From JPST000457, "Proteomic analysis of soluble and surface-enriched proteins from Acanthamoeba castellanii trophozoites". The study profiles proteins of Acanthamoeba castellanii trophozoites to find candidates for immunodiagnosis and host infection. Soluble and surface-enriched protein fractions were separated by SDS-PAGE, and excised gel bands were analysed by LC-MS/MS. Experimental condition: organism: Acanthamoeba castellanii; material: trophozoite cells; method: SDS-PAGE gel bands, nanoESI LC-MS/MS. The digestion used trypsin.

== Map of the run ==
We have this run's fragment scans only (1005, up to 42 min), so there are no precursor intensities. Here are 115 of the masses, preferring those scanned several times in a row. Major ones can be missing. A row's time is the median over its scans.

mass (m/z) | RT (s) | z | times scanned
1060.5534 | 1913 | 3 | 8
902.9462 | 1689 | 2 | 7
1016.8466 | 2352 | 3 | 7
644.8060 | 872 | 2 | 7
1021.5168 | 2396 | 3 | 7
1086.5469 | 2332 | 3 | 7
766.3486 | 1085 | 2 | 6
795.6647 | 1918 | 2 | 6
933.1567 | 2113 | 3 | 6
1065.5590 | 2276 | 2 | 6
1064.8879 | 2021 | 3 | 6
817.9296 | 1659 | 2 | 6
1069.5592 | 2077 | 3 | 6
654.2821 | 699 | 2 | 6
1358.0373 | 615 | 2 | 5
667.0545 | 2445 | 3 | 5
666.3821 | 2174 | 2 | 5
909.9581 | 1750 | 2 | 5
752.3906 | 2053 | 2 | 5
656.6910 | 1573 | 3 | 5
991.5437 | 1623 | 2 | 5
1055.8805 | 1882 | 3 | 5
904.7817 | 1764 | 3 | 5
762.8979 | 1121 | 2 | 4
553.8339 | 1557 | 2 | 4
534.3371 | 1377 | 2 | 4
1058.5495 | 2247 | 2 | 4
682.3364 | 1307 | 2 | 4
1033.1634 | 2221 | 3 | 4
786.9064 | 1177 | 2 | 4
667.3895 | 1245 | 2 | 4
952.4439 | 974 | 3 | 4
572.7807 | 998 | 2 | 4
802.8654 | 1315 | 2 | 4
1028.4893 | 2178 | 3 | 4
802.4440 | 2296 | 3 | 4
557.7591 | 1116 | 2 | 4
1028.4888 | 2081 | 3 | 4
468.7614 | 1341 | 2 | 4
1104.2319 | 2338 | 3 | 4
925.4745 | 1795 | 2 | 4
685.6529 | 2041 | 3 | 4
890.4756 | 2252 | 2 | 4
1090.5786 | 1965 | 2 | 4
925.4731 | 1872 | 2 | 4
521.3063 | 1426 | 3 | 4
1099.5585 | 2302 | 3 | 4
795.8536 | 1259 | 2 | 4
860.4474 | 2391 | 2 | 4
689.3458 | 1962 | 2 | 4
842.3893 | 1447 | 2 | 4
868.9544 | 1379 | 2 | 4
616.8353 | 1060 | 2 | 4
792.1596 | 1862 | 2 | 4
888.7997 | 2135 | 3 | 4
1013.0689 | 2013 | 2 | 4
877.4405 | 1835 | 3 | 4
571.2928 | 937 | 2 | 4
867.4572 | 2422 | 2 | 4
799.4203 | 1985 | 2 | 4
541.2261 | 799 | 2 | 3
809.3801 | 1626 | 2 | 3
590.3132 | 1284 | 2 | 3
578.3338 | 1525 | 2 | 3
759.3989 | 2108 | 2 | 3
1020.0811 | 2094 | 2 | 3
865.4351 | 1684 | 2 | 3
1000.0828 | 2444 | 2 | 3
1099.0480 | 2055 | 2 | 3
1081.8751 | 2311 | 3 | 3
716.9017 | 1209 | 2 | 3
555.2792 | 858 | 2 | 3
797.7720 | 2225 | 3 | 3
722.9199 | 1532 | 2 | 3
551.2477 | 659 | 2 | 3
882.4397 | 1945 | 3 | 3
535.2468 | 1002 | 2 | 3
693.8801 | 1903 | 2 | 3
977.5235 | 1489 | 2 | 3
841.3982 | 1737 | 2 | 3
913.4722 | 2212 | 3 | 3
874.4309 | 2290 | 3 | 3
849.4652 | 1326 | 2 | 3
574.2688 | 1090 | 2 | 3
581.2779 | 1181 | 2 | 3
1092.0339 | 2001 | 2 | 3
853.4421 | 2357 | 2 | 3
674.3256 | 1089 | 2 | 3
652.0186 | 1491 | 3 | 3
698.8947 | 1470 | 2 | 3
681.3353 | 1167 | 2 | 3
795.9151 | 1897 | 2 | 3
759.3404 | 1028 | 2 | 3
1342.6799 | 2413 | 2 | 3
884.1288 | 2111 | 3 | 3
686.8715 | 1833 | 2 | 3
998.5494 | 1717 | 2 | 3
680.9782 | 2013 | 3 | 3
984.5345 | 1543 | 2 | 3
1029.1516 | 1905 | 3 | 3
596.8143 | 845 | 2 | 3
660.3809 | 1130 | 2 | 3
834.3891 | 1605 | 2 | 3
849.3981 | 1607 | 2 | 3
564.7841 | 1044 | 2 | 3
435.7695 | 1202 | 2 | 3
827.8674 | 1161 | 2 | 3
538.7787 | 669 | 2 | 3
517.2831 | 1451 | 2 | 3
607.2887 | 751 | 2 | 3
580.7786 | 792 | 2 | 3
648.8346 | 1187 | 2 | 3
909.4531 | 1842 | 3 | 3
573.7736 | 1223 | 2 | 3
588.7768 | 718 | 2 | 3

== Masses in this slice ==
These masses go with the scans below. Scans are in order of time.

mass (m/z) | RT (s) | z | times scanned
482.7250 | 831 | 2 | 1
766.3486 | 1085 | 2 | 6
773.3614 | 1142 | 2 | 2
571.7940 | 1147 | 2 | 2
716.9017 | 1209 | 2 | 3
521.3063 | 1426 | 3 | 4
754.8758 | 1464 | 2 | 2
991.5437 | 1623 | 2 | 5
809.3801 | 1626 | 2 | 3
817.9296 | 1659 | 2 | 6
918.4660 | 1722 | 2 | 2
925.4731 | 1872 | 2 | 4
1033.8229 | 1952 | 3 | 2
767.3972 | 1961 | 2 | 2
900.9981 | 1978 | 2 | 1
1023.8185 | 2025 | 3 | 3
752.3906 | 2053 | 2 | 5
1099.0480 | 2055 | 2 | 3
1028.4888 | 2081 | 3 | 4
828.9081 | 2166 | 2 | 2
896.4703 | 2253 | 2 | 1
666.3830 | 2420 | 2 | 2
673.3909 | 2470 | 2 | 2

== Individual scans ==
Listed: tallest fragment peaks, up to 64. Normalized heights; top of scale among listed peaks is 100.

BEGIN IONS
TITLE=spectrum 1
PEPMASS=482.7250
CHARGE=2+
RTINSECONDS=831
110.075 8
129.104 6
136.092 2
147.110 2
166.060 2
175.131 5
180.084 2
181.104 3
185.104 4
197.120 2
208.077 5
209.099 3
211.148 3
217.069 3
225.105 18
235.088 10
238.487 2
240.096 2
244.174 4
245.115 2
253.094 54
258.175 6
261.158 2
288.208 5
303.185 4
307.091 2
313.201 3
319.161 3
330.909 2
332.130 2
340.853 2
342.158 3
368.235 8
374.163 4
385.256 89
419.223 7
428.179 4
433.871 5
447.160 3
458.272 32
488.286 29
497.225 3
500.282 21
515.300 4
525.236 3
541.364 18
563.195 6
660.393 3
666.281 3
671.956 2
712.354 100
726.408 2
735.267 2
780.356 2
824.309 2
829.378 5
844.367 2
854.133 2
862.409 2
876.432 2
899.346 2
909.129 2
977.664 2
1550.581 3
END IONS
Peak annotations: 288.208 y2 +VR(me), 385.256 y3 +P, 500.282 y4 +D, 712.354 y6 +PD, 253.094 b2 +DH, 368.235 y3-NH3, 235.088 b2-H2O, 332.130 b3-H2O, 447.160 b4-H2O, 225.105 a2
Putative peptide: DHPDDPVR(me)
Reliability: good, 85%
Could also be: other (speculative, 15%)

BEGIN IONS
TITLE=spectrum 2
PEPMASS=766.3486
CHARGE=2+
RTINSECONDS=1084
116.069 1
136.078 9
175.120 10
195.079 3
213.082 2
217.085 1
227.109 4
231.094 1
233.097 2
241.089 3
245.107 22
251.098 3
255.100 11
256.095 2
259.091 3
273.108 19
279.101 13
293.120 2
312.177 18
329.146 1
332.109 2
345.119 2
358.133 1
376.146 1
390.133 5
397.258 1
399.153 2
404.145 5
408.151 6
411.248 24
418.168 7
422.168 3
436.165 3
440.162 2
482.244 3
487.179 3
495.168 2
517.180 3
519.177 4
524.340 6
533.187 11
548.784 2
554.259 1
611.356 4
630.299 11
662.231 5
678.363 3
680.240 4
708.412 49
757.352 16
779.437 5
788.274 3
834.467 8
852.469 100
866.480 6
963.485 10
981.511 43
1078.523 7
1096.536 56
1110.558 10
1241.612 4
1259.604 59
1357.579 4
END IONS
Peak annotations: 175.120 y1 +R, 312.177 y2 +H, 411.248 y3 +V, 524.340 y4 +I, 611.356 y5 +S, 708.412 y6 +P, 852.469 y8 +SG, 981.511 y9 +E, 1096.536 y10 +D, 548.784 y10 2+, 1259.604 y11 +Y, 630.299 y11 2+, 273.108 b2 +E(me)E, 436.165 b3 +Y, 680.240 b5 +DE, 1357.579 b12, 834.467 y8-H2O, 963.485 y9-H2O, 482.244 y9-H2O 2+, 1078.523 y10-H2O, 1241.612 y11-H2O, 255.100 b2-H2O, 418.168 b3-H2O, 533.187 b4-H2O, 662.231 b5-H2O, 116.069 a1, 245.107 a2, 757.352 precursor-H2O 2+, 217.085 int ES, 251.098 int YD-CO, 279.101 int YD, 329.146 int SGPS, 332.109 int DES, 495.168 int YDES, 136.078 immonium Y
Putative peptide: E(me)EYDESGPSIVHR
Reliability: tentative, 45%
Could also be: EE(me)YDESGPSIVHR (tentative, 45%)
The site of the modification is ambiguous.

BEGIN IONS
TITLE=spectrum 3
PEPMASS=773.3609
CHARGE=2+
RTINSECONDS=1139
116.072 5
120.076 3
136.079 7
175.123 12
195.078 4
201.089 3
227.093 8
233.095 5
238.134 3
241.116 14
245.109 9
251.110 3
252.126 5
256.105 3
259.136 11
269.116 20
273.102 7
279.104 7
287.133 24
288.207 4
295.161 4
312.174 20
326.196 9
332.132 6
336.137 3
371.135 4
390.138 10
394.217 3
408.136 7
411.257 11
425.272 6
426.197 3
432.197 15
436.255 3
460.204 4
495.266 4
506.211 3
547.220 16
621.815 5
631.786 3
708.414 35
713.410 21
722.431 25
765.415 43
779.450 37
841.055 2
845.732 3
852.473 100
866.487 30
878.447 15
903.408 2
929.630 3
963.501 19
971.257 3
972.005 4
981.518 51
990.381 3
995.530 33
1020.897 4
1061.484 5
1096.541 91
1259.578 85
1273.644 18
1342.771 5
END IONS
Peak annotations: 175.123 y1 +R, 312.174 y2 +H, 411.257 y3 +V, 708.414 y6 +PSI, 765.415 y7 +G, 852.473 y8 +S, 981.518 y9 +E, 1096.541 y10 +D, 1259.578 y11 +Y, 287.133 b2 +E(me)E(me), 295.161 y2-NH3, 394.217 y3-NH3, 963.501 y9-H2O, 621.815 y11-NH3 2+, 269.116 b2-H2O, 547.220 b4-H2O, 116.072 a1, 259.136 a2, 279.104 int YD, 408.136 int YDE
Putative peptide: E(me)E(me)YDESGPSIVHR
Reliability: good, 90%

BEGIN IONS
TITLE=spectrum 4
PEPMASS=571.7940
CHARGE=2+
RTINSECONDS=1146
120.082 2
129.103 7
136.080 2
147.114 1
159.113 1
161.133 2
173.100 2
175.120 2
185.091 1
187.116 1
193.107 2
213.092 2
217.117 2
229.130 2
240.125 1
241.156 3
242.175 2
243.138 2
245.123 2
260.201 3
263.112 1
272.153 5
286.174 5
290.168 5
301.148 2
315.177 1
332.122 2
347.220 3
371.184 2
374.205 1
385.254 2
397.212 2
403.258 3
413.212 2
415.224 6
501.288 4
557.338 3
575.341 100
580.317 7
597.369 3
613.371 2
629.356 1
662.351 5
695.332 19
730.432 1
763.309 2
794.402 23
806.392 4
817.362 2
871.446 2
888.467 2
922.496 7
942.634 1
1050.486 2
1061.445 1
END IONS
Peak annotations: 175.120 y1 +R, 580.317 y4 +VYE(me), 695.332 y5 +D, 794.402 y6 +V, 922.496 y7 +K, 662.351 b6, 413.212 b7 2+ +Y, 301.148 y2-NH3
Putative peptide: GYKVDVYE(me)R
Reliability: good, 90%

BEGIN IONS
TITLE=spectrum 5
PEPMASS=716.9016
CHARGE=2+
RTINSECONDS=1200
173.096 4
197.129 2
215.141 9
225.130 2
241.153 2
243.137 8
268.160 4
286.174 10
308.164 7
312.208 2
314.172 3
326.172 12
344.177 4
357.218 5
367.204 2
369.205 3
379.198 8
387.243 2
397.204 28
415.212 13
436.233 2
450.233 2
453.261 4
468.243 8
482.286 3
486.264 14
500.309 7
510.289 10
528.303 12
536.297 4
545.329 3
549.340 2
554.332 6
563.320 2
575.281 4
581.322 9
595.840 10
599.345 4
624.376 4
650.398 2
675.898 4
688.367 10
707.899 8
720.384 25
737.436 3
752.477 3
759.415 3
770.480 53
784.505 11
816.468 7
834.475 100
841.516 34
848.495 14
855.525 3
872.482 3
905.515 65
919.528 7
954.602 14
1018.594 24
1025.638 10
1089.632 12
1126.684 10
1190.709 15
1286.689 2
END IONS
Peak annotations: 549.340 y4, 650.398 y5 +T, 737.436 y6 +S, 369.205 y6 2+, 834.475 y7 +P, 905.515 y8 +A, 453.261 y8 2+, 1018.594 y9 +L, 1089.632 y10 +A, 545.329 y10 2+, 1190.709 y11 +T, 595.840 y11 2+, 243.137 b2 +EL, 344.177 b3 +T, 415.212 b4 +A, 528.303 b5 +L, 599.345 b6 +A, 1286.689 b12, 720.384 y6-NH3, 770.480 y7-CH4SO, 816.468 y7-H2O, 841.516 y8-CH4SO, 954.602 y9-CH4SO, 1025.638 y10-CH4SO, 536.297 y10-H2O 2+, 1126.684 y11-CH4SO, 225.130 b2-H2O, 326.172 b3-H2O, 397.204 b4-H2O, 510.289 b5-H2O, 581.322 b6-H2O, 215.141 a2, 500.309 a5, 707.899 precursor-H2O 2+, 173.096 int TA, 286.174 int LTA, 357.218 int TALA, 575.281 int PSTM(ox)K(me), 688.367 int PSTM(ox)K(me)I
Putative peptide: ELTALAPSTM(ox)K(me)IK
Reliability: good, 85%
Could also be: other (speculative, 15%)

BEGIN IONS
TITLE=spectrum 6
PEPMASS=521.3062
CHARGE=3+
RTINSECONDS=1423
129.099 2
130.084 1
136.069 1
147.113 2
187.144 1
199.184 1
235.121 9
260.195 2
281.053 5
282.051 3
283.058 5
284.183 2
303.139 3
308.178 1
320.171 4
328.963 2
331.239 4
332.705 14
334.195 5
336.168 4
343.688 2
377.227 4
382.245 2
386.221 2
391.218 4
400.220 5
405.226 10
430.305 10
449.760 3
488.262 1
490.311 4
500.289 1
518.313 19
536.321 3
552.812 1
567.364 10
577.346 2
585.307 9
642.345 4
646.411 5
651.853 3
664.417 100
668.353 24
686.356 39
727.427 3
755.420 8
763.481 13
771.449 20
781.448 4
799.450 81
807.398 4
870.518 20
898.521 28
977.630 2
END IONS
Peak annotations: no ion series assigned
Putative peptide: unknown

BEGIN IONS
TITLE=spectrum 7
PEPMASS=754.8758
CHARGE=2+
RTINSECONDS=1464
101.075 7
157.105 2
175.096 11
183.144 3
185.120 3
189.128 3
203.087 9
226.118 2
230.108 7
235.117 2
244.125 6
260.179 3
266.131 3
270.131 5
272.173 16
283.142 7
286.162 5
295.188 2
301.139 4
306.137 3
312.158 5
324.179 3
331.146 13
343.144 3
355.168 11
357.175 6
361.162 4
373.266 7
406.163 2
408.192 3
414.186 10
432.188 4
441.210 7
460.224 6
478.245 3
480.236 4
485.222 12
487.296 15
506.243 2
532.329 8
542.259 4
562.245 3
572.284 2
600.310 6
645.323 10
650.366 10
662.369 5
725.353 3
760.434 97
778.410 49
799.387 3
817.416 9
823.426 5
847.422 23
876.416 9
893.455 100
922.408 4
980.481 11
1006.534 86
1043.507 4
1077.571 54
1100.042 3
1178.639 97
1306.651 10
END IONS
Peak annotations: no ion series assigned
Putative peptide: no reliable match

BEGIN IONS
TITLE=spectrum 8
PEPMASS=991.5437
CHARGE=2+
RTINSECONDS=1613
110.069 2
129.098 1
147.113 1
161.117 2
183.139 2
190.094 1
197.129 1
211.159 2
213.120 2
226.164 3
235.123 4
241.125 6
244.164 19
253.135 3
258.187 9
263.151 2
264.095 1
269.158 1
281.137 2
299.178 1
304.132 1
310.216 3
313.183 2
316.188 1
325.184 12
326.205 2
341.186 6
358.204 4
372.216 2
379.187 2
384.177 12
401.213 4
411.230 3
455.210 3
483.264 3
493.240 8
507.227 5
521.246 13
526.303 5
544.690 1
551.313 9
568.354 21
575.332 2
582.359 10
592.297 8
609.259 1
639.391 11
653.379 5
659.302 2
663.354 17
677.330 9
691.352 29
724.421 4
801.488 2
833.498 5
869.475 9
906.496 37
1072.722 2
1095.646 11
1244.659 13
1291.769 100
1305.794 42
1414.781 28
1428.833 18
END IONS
Peak annotations: 147.113 y1 +K, 244.164 y2 +P, 358.204 y3 +N, 568.354 y5 +PL, 639.391 y6 +A, 869.475 y8 +TE, 1095.646 y10 +LL, 1291.769 y12 +PV, 1428.833 y13 +H, 906.496 y16 2+ +PE(me)E(me), 411.230 b4, 691.352 b6 +E(me)H, 1414.781 b13, 341.186 y3-NH3, 551.313 y5-NH3, 483.264 y9-NH3 2+, 663.354 b12-H2O 2+, 197.129 int PV, 235.123 int HP, 310.216 int PVL, 325.184 int PLN, 384.177 int PE(me)E(me), 455.210 int APE(me)E(me), 521.246 int PE(me)E(me)H, 110.069 immonium H
Putative peptide: VAPE(me)E(me)HPVLLTEAPLNPK
Reliability: tentative, 60%
Could also be: VAPE(me)E(me)HPVILTEAPLNPK (speculative, 25%)
The sequence fits with Ile and with Leu.

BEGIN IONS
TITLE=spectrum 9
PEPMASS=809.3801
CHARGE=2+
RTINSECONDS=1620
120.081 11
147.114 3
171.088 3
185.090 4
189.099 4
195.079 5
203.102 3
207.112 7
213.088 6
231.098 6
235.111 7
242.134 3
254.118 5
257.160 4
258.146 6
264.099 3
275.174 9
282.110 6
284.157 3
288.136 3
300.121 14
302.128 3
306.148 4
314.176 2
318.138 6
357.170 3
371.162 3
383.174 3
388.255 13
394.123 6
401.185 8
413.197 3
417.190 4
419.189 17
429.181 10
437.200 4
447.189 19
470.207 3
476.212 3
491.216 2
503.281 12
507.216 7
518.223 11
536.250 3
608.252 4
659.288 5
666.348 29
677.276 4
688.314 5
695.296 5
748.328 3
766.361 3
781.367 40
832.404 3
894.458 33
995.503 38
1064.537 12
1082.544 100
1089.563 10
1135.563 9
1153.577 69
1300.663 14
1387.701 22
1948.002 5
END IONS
Peak annotations: no ion series assigned
Putative peptide: unassigned

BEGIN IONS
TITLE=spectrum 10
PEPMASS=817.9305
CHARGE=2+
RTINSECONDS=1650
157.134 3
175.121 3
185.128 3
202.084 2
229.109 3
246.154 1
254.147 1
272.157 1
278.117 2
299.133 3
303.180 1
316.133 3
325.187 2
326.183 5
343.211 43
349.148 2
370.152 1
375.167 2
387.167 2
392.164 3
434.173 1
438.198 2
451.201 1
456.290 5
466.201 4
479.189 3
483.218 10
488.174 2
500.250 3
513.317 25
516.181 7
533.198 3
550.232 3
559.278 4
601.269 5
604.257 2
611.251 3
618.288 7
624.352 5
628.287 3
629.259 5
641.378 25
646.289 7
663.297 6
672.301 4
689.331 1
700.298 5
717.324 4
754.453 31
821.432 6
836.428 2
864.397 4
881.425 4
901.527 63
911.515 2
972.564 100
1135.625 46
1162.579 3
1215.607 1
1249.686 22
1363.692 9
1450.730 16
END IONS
Peak annotations: no ion series assigned
Putative peptide: unassigned

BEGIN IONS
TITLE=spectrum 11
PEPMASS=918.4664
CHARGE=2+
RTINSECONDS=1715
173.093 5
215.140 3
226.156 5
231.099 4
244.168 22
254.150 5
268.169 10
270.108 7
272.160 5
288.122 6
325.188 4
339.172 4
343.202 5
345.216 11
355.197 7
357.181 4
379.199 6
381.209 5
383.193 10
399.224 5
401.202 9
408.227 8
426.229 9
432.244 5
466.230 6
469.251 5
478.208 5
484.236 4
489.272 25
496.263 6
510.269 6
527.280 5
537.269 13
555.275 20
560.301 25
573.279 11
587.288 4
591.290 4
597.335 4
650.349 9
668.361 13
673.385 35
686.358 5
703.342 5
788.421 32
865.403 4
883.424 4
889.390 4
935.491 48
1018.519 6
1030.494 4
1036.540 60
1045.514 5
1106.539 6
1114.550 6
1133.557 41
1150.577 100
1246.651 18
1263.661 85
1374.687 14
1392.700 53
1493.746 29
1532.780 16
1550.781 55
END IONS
Peak annotations: 244.168 y2 +PK, 345.216 y3 +T, 432.244 y4 +S, 489.272 y5 +G, 560.301 y6 +A, 673.385 y7 +L, 788.421 y8 +D, 935.491 y9 +F, 1036.540 y10 +T, 1150.577 y11 +N, 1263.661 y12 +L, 1392.700 y13 +E, 1493.746 y14 +T, 1550.781 y15 +G, 173.093 b2 +AT, 343.202 b4 +LG, 573.279 b6 +TE, 686.358 b7 +L, 226.156 y2-H2O, 1018.519 y10-H2O, 510.269 y10-NH3 2+, 1133.557 y11-NH3, 1246.651 y12-NH3, 1374.687 y13-H2O, 1532.780 y15-H2O, 268.169 b3-H2O, 325.188 b4-H2O, 426.229 b5-H2O, 555.275 b6-H2O, 668.361 b7-H2O, 1030.494 b10-H2O, 215.140 int TL, 231.099 int TE, 254.150 int TLG-H2O, 270.108 int GTE-H2O, 272.160 int TLG, 288.122 int GTE, 339.172 int ELN-H2O, 357.181 int ELN, 401.202 int LGTE
Putative peptide: ATLGTELNTFDLAGSTPK
Reliability: firm, 99%

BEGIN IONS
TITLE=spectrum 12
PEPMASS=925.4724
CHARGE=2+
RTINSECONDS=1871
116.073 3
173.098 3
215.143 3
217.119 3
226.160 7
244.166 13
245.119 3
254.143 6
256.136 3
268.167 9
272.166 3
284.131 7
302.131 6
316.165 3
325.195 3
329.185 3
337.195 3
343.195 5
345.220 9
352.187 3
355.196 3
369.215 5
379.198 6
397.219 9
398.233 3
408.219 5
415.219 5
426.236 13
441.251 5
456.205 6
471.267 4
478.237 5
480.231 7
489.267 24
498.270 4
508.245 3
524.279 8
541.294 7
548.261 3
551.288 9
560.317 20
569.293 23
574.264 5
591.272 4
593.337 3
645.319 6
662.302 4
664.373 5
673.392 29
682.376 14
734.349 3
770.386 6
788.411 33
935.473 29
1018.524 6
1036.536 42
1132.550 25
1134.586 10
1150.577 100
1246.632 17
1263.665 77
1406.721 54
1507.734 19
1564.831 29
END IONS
Relative to scan 11, the neutral mass is about 14.01 Da heavier. The peaks in common include scan 11's y3, y5, y7, y8, y9, y10, y11 and y12. Shifted by that mass: that scan's y13 to 1406.721, y14 to 1507.734.
Peak annotations: 244.166 y2 +PK, 345.220 y3 +T, 489.267 y5 +GS, 560.317 y6 +A, 673.392 y7 +L, 788.411 y8 +D, 935.473 y9 +F, 1036.536 y10 +T, 1150.577 y11 +N, 1263.665 y12 +L, 1406.721 y13 +E(me), 1507.734 y14 +T, 1564.831 y15 +G, 173.098 b2 +AT, 343.195 b4 +LG, 226.160 y2-H2O, 415.219 y4-NH3, 471.267 y5-H2O, 770.386 y8-H2O, 1018.524 y10-H2O, 1132.550 y11-H2O, 1246.632 y12-NH3, 268.167 b3-H2O, 325.195 b4-H2O, 426.236 b5-H2O, 569.293 b6-H2O, 682.376 b7-H2O, 215.143 int TL, 217.119 int TE(me)-CO, 245.119 int TE(me), 272.166 int TLG, 284.131 int GTE(me)-H2O, 302.131 int GTE(me), 329.185 int LNT
Putative peptide: ATLGTE(me)LNTFDLAGSTPK
Reliability: good, 90%

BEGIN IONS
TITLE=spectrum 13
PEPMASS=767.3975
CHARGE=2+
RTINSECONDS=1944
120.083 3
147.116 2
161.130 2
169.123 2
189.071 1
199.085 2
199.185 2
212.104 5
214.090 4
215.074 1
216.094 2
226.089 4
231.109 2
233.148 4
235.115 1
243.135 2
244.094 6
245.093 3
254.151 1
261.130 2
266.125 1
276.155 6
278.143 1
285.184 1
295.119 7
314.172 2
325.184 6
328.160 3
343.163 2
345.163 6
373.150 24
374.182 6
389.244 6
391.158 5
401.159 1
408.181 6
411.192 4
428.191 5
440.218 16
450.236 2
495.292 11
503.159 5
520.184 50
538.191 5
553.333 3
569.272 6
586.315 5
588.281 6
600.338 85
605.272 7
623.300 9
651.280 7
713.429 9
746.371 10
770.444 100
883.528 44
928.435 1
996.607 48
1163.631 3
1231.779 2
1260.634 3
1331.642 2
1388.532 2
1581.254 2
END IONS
Peak annotations: no ion series assigned
Putative peptide: none found

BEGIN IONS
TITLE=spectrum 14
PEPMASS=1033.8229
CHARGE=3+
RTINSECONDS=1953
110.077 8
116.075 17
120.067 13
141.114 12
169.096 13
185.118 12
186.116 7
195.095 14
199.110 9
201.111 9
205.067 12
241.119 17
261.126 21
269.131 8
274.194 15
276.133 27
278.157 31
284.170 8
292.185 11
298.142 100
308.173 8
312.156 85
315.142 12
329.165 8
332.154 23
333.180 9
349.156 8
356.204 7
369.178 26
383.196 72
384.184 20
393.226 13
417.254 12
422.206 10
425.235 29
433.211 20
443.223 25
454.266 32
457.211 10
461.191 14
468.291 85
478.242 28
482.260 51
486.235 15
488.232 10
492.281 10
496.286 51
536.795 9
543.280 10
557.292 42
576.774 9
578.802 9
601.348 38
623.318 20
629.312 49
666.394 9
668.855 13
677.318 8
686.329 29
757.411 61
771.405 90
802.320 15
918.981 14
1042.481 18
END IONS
Peak annotations: 278.157 y2 +MK, 668.855 y11 2+, 169.096 b2 +AP, 312.156 b3 +E(me), 383.196 b4 +A, 496.286 b5 +L, 771.405 b7 +FQ, 261.126 y2-NH3, 369.178 y6-H2O 2+, 284.170 a3, 468.291 a5, 308.173 int GIH, 332.154 int ETT
Putative peptide: APE(me)ALFQPSFLGM(ox)ESAGIHETTYNSIMK
Reliability: speculative, 20%
Could also be: APEALFQPSFLGM(ox)E(me)SAGIHETTYNSIMK (speculative, 10%); APEALFQPSFLGM(ox)ESAGIHE(me)TTYNSIMK (speculative, 5%); other (fair, 65%)
The site of the modification is ambiguous.

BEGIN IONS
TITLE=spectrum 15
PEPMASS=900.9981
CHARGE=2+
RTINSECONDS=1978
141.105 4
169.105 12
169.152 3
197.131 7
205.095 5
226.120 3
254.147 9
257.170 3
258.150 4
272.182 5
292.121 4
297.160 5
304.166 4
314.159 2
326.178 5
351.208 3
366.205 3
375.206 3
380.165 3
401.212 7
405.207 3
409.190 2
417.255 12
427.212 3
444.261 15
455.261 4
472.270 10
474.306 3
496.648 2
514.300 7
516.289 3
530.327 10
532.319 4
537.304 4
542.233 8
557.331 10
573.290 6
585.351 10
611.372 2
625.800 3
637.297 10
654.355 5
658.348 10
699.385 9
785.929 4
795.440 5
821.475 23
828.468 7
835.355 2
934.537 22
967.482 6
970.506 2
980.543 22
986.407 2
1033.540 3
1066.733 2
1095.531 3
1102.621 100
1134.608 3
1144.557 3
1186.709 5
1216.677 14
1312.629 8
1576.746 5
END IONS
Peak annotations: no ion series assigned
Putative peptide: unassigned

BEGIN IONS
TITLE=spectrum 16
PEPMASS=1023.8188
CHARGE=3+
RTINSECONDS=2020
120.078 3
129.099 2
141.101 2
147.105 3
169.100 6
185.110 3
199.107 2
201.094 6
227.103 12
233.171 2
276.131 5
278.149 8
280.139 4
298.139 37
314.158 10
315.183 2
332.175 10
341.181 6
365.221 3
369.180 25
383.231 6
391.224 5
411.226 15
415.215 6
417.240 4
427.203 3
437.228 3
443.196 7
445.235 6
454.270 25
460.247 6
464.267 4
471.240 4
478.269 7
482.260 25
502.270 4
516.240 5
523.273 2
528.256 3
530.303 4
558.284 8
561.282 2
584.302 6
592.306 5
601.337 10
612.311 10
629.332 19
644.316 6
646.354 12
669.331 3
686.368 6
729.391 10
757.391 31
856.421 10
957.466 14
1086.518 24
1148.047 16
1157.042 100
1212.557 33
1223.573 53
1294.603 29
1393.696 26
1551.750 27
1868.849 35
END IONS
Peak annotations: 278.149 y2 +MK, 391.224 y3 +I, 478.269 y4 +S, 592.306 y5 +N, 856.421 y7 +TY, 957.466 y8 +T, 1086.518 y9 +E, 1223.573 y10 +H, 1393.696 y12 +GI, 1551.750 y14 +SA, 1868.849 y17 +GME, 1157.042 y21 2+, 1294.603 y23 2+ +FQ, 169.100 b2 +AP, 298.139 b3 +E, 369.180 b4 +A, 482.260 b5 +L, 629.332 b6 +F, 757.391 b7 +Q, 129.099 y1-H2O, 460.247 y4-H2O, 1148.047 y21-H2O 2+, 1212.557 y22-NH3 2+, 280.139 b3-H2O, 141.101 a2, 341.181 a4, 454.270 a5, 601.337 a6, 729.391 a7, 199.107 int PE-CO, 227.103 int PE, 276.131 int FQ, 411.226 int PEAL, 502.270 int PSFLG, 558.284 int PEALF, 120.078 immonium F
Putative peptide: APEALFQPSFLGMESAGIHETTYNSIMK
Reliability: firm, 99%

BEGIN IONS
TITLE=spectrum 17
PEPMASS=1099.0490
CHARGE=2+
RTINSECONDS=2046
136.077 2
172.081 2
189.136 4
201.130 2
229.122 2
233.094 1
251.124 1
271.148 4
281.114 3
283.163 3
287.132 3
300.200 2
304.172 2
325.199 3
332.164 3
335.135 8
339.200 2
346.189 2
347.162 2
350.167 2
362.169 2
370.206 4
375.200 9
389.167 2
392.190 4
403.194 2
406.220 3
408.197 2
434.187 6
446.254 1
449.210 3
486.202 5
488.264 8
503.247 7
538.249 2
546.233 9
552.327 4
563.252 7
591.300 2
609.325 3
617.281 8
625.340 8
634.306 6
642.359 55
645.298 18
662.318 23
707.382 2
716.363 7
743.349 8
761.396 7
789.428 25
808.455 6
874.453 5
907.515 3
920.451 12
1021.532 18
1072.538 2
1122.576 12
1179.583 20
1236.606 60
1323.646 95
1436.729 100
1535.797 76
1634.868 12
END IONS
Peak annotations: 189.136 y1 +R(me), 304.172 y2 +D, 375.200 y3 +A, 642.359 y6 +PGI, 789.428 y7 +F, 920.451 y8 +M, 1021.532 y9 +T, 1122.576 y10 +T, 1179.583 y11 +G, 1236.606 y12 +G, 1323.646 y13 +S, 1436.729 y14 +L, 1535.797 y15 +V, 1634.868 y16 +V, 229.122 b2 +DL, 392.190 b3 +Y, 449.210 b4 +G, 563.252 b5 +N, 662.318 b6 +V, 761.396 b7 +V, 874.453 b8 +L, 287.132 y2-NH3, 625.340 y6-NH3, 546.233 b5-NH3, 645.298 b6-NH3, 201.130 a2, 233.094 int TM, 335.135 int YGN, 339.200 int PGIA, 370.206 int GNVV, 136.077 immonium Y
Putative peptide: DLYGNVVLSGGTTMFPGIADR(me)
Reliability: fair, 70%
Could also be: DLYGNVVLSGGTTMFPGIAD(me)R (speculative, 15%)
The site of the modification is ambiguous.

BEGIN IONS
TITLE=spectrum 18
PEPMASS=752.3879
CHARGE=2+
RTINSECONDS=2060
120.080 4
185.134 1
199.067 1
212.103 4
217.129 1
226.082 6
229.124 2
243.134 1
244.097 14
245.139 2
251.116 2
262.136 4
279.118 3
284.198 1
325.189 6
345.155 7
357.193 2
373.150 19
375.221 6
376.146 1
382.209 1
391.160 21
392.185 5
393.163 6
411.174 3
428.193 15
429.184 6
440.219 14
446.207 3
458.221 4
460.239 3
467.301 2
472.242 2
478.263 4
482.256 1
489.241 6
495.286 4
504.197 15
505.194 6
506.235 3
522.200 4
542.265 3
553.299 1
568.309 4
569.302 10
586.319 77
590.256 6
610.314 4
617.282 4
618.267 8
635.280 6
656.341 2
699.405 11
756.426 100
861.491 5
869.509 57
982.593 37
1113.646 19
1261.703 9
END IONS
Peak annotations: 262.136 y2 +DK, 375.221 y3 +L, 586.319 y5 +PN, 699.405 y6 +L, 756.426 y7 +G, 869.509 y8 +I, 982.593 y9 +L, 1113.646 y10 +M, 244.097 b2 +EN, 391.160 b3 +F, 522.200 b4 +M, 635.280 b5 +L, 472.242 y4-NH3, 568.309 y5-H2O, 569.302 y5-NH3, 226.082 b2-H2O, 373.150 b3-H2O, 504.197 b4-H2O, 617.282 b5-H2O, 618.267 b5-NH3, 212.103 int PN, 279.118 int FM, 284.198 int LIG, 325.189 int LPN, 382.209 int GLPN, 393.163 int NFM, 440.219 int PNLD, 120.080 immonium F, 505.194 b4-H2O 13C
Putative peptide: ENFMLIGLPNLDK
Reliability: firm, 99%

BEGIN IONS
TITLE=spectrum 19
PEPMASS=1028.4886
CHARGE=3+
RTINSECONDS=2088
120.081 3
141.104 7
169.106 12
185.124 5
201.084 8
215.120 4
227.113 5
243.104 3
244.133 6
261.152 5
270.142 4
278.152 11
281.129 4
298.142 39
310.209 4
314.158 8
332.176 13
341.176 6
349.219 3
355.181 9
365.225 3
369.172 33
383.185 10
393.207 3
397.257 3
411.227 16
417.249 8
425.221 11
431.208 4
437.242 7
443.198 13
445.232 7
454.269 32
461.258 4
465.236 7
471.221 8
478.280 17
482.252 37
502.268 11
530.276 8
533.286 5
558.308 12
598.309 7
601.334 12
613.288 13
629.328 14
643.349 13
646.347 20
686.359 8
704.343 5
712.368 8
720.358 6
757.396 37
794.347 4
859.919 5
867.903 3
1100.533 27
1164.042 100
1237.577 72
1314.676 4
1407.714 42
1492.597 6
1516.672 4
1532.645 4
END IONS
Peak annotations: 278.152 y2 +MK, 478.280 y4 +SI, 1100.533 y9, 1237.577 y10 +H, 1407.714 y12 +GI, 704.343 y12 2+, 1164.042 y21 2+, 298.142 b3 +APE, 369.172 b4 +A, 482.252 b5 +L, 629.328 b6 +F, 757.396 b7 +Q, 461.258 y4-NH3, 141.104 a2, 270.142 a3, 341.176 a4, 454.269 a5, 601.334 a6, 201.084 int EA, 281.129 int HE(me), 411.227 int PEAL, 502.268 int PSFLG, 686.359 int PEALFQ, 120.081 immonium F
Putative peptide: APEALFQPSFLGMESAGIHE(me)TTYNSIMK
Reliability: speculative, 35%
Could also be: other (fair, 65%)

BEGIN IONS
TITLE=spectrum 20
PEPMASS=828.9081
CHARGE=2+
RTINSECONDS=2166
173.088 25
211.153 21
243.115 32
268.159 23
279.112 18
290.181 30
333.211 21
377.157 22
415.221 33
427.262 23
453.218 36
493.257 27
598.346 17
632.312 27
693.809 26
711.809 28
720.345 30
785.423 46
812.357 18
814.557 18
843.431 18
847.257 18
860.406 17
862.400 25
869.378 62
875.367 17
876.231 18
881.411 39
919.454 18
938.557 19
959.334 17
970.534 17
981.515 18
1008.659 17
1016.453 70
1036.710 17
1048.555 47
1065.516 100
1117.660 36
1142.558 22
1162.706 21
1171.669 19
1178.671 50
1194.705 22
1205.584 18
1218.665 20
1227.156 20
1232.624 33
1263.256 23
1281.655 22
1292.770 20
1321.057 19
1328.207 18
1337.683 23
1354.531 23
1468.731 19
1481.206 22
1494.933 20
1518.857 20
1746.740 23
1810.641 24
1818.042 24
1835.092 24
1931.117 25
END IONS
Peak annotations: 290.181 y2 +E(me)K, 453.218 y3 +Y, 869.378 y7, 1016.453 y8 +M(ox), 173.088 b2 +TA, 415.221 b4 +IE, 1065.516 y9-CH4SO, 268.159 b3-H2O
Putative peptide: TAIEILM(ox)DMGLYE(me)K
Reliability: speculative, 35%
Could also be: other (fair, 65%)

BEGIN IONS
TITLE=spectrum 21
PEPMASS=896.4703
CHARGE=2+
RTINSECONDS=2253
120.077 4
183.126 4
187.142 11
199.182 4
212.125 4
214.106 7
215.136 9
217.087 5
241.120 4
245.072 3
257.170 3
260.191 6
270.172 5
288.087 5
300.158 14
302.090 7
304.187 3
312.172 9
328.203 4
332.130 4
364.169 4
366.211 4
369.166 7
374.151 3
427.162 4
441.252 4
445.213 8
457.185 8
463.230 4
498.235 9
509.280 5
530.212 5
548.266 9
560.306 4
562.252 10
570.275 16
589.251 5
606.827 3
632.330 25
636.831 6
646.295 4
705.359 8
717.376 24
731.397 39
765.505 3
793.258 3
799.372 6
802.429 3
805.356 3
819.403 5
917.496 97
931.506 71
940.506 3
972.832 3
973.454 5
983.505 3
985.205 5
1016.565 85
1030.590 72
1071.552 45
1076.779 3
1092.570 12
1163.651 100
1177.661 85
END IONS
Peak annotations: 632.330 y5, 731.397 y6 +V, 931.506 y8 +TV, 1030.590 y9 +V, 1177.661 y10 +F, 215.136 b2 +IT, 300.158 y2-H2O, 187.142 a2, 120.077 immonium F
Putative peptide: ITDDGLFVTVVNSIE(me)R
Reliability: speculative, 35%
Could also be: other (fair, 65%)

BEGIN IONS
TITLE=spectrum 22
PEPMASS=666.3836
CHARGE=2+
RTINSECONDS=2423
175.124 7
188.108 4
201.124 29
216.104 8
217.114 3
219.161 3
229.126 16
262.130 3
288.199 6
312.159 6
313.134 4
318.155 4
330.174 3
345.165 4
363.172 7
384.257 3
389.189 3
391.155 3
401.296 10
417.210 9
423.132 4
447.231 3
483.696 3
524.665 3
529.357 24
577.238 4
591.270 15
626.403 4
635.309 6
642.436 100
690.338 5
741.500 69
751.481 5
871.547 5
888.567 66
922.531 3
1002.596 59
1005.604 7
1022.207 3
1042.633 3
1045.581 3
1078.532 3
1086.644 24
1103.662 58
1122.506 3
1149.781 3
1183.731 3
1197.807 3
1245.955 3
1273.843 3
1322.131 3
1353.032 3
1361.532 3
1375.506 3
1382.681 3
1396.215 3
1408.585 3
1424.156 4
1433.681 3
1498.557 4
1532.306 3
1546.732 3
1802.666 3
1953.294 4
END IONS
Peak annotations: 175.124 y1 +R, 288.199 y2 +L, 401.296 y3 +L, 529.357 y4 +Q, 642.436 y5 +L, 741.500 y6 +V, 888.567 y7 +F, 1002.596 y8 +N, 1103.662 y9 +T, 229.126 b2 +DI, 330.174 b3 +T, 591.270 b5 +NF, 690.338 b6 +V, 384.257 y3-NH3, 871.547 y7-NH3, 1086.644 y9-NH3, 312.159 b3-H2O, 201.124 a2, 363.172 int TNF
Putative peptide: DITNFVLQLLR
Reliability: firm, 99%

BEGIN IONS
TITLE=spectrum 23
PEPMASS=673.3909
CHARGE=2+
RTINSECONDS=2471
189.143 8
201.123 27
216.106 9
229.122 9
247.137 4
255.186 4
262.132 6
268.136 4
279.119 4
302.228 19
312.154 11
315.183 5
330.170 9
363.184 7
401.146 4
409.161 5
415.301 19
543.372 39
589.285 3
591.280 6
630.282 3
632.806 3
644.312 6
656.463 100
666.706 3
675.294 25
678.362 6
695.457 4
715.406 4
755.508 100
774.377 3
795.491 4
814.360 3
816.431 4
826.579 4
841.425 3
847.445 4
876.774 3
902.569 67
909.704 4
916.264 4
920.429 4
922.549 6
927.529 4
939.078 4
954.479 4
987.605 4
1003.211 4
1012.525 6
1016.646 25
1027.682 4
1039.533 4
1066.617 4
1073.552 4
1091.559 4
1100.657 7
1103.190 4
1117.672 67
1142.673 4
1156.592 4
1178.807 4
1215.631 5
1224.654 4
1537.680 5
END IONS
Compared with scan 22, this peptide measures about 14.01 Da heavier. Shared peaks include that scan's b2, b3 and b5. Moved by the same mass: scan 22's y1 to 189.143, y3 to 415.301, y4 to 543.372, y5 to 656.463, y6 to 755.508.
Peak annotations: 189.143 y1 +R(me), 302.228 y2 +L, 415.301 y3 +L, 543.372 y4 +Q, 656.463 y5 +L, 755.508 y6 +V, 902.569 y7 +F, 1016.646 y8 +N, 1117.672 y9 +T, 229.122 b2 +DI, 330.170 b3 +T, 591.280 b5 +NF, 1100.657 y9-NH3, 312.154 b3-H2O, 201.123 a2
Putative peptide: DITNFVLQLLR(me)
Reliability: good, 90%

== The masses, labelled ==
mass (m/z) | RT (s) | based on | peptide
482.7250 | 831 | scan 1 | DHPDDPVR(me)
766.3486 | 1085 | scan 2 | E(me)EYDESGPSIVHR (site uncertain)
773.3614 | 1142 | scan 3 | E(me)E(me)YDESGPSIVHR
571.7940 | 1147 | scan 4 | GYKVDVYE(me)R
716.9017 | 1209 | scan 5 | ELTALAPSTM(ox)K(me)IK
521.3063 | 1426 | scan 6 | unassigned
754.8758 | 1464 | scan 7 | unassigned
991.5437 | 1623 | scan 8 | VAPE(me)E(me)HPVLLTEAPLNPK (I or L uncertain)
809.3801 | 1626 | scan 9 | unassigned
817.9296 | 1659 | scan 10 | unassigned
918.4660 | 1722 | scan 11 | ATLGTELNTFDLAGSTPK
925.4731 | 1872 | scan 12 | ATLGTE(me)LNTFDLAGSTPK
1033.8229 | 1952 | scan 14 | APE(me)ALFQPSFLGM(ox)ESAGIHETTYNSIMK (only a guess)
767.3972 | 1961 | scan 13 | unassigned
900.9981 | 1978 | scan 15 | unassigned
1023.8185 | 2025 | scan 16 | APEALFQPSFLGMESAGIHETTYNSIMK
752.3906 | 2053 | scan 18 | ENFMLIGLPNLDK
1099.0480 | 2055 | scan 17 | DLYGNVVLSGGTTMFPGIADR(me) (site uncertain)
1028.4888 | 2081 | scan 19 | APEALFQPSFLGMESAGIHE(me)TTYNSIMK (only a guess)
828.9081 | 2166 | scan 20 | TAIEILM(ox)DMGLYE(me)K (only a guess)
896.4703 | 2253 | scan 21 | ITDDGLFVTVVNSIE(me)R (only a guess)
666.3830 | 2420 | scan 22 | DITNFVLQLLR
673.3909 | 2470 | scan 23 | DITNFVLQLLR(me)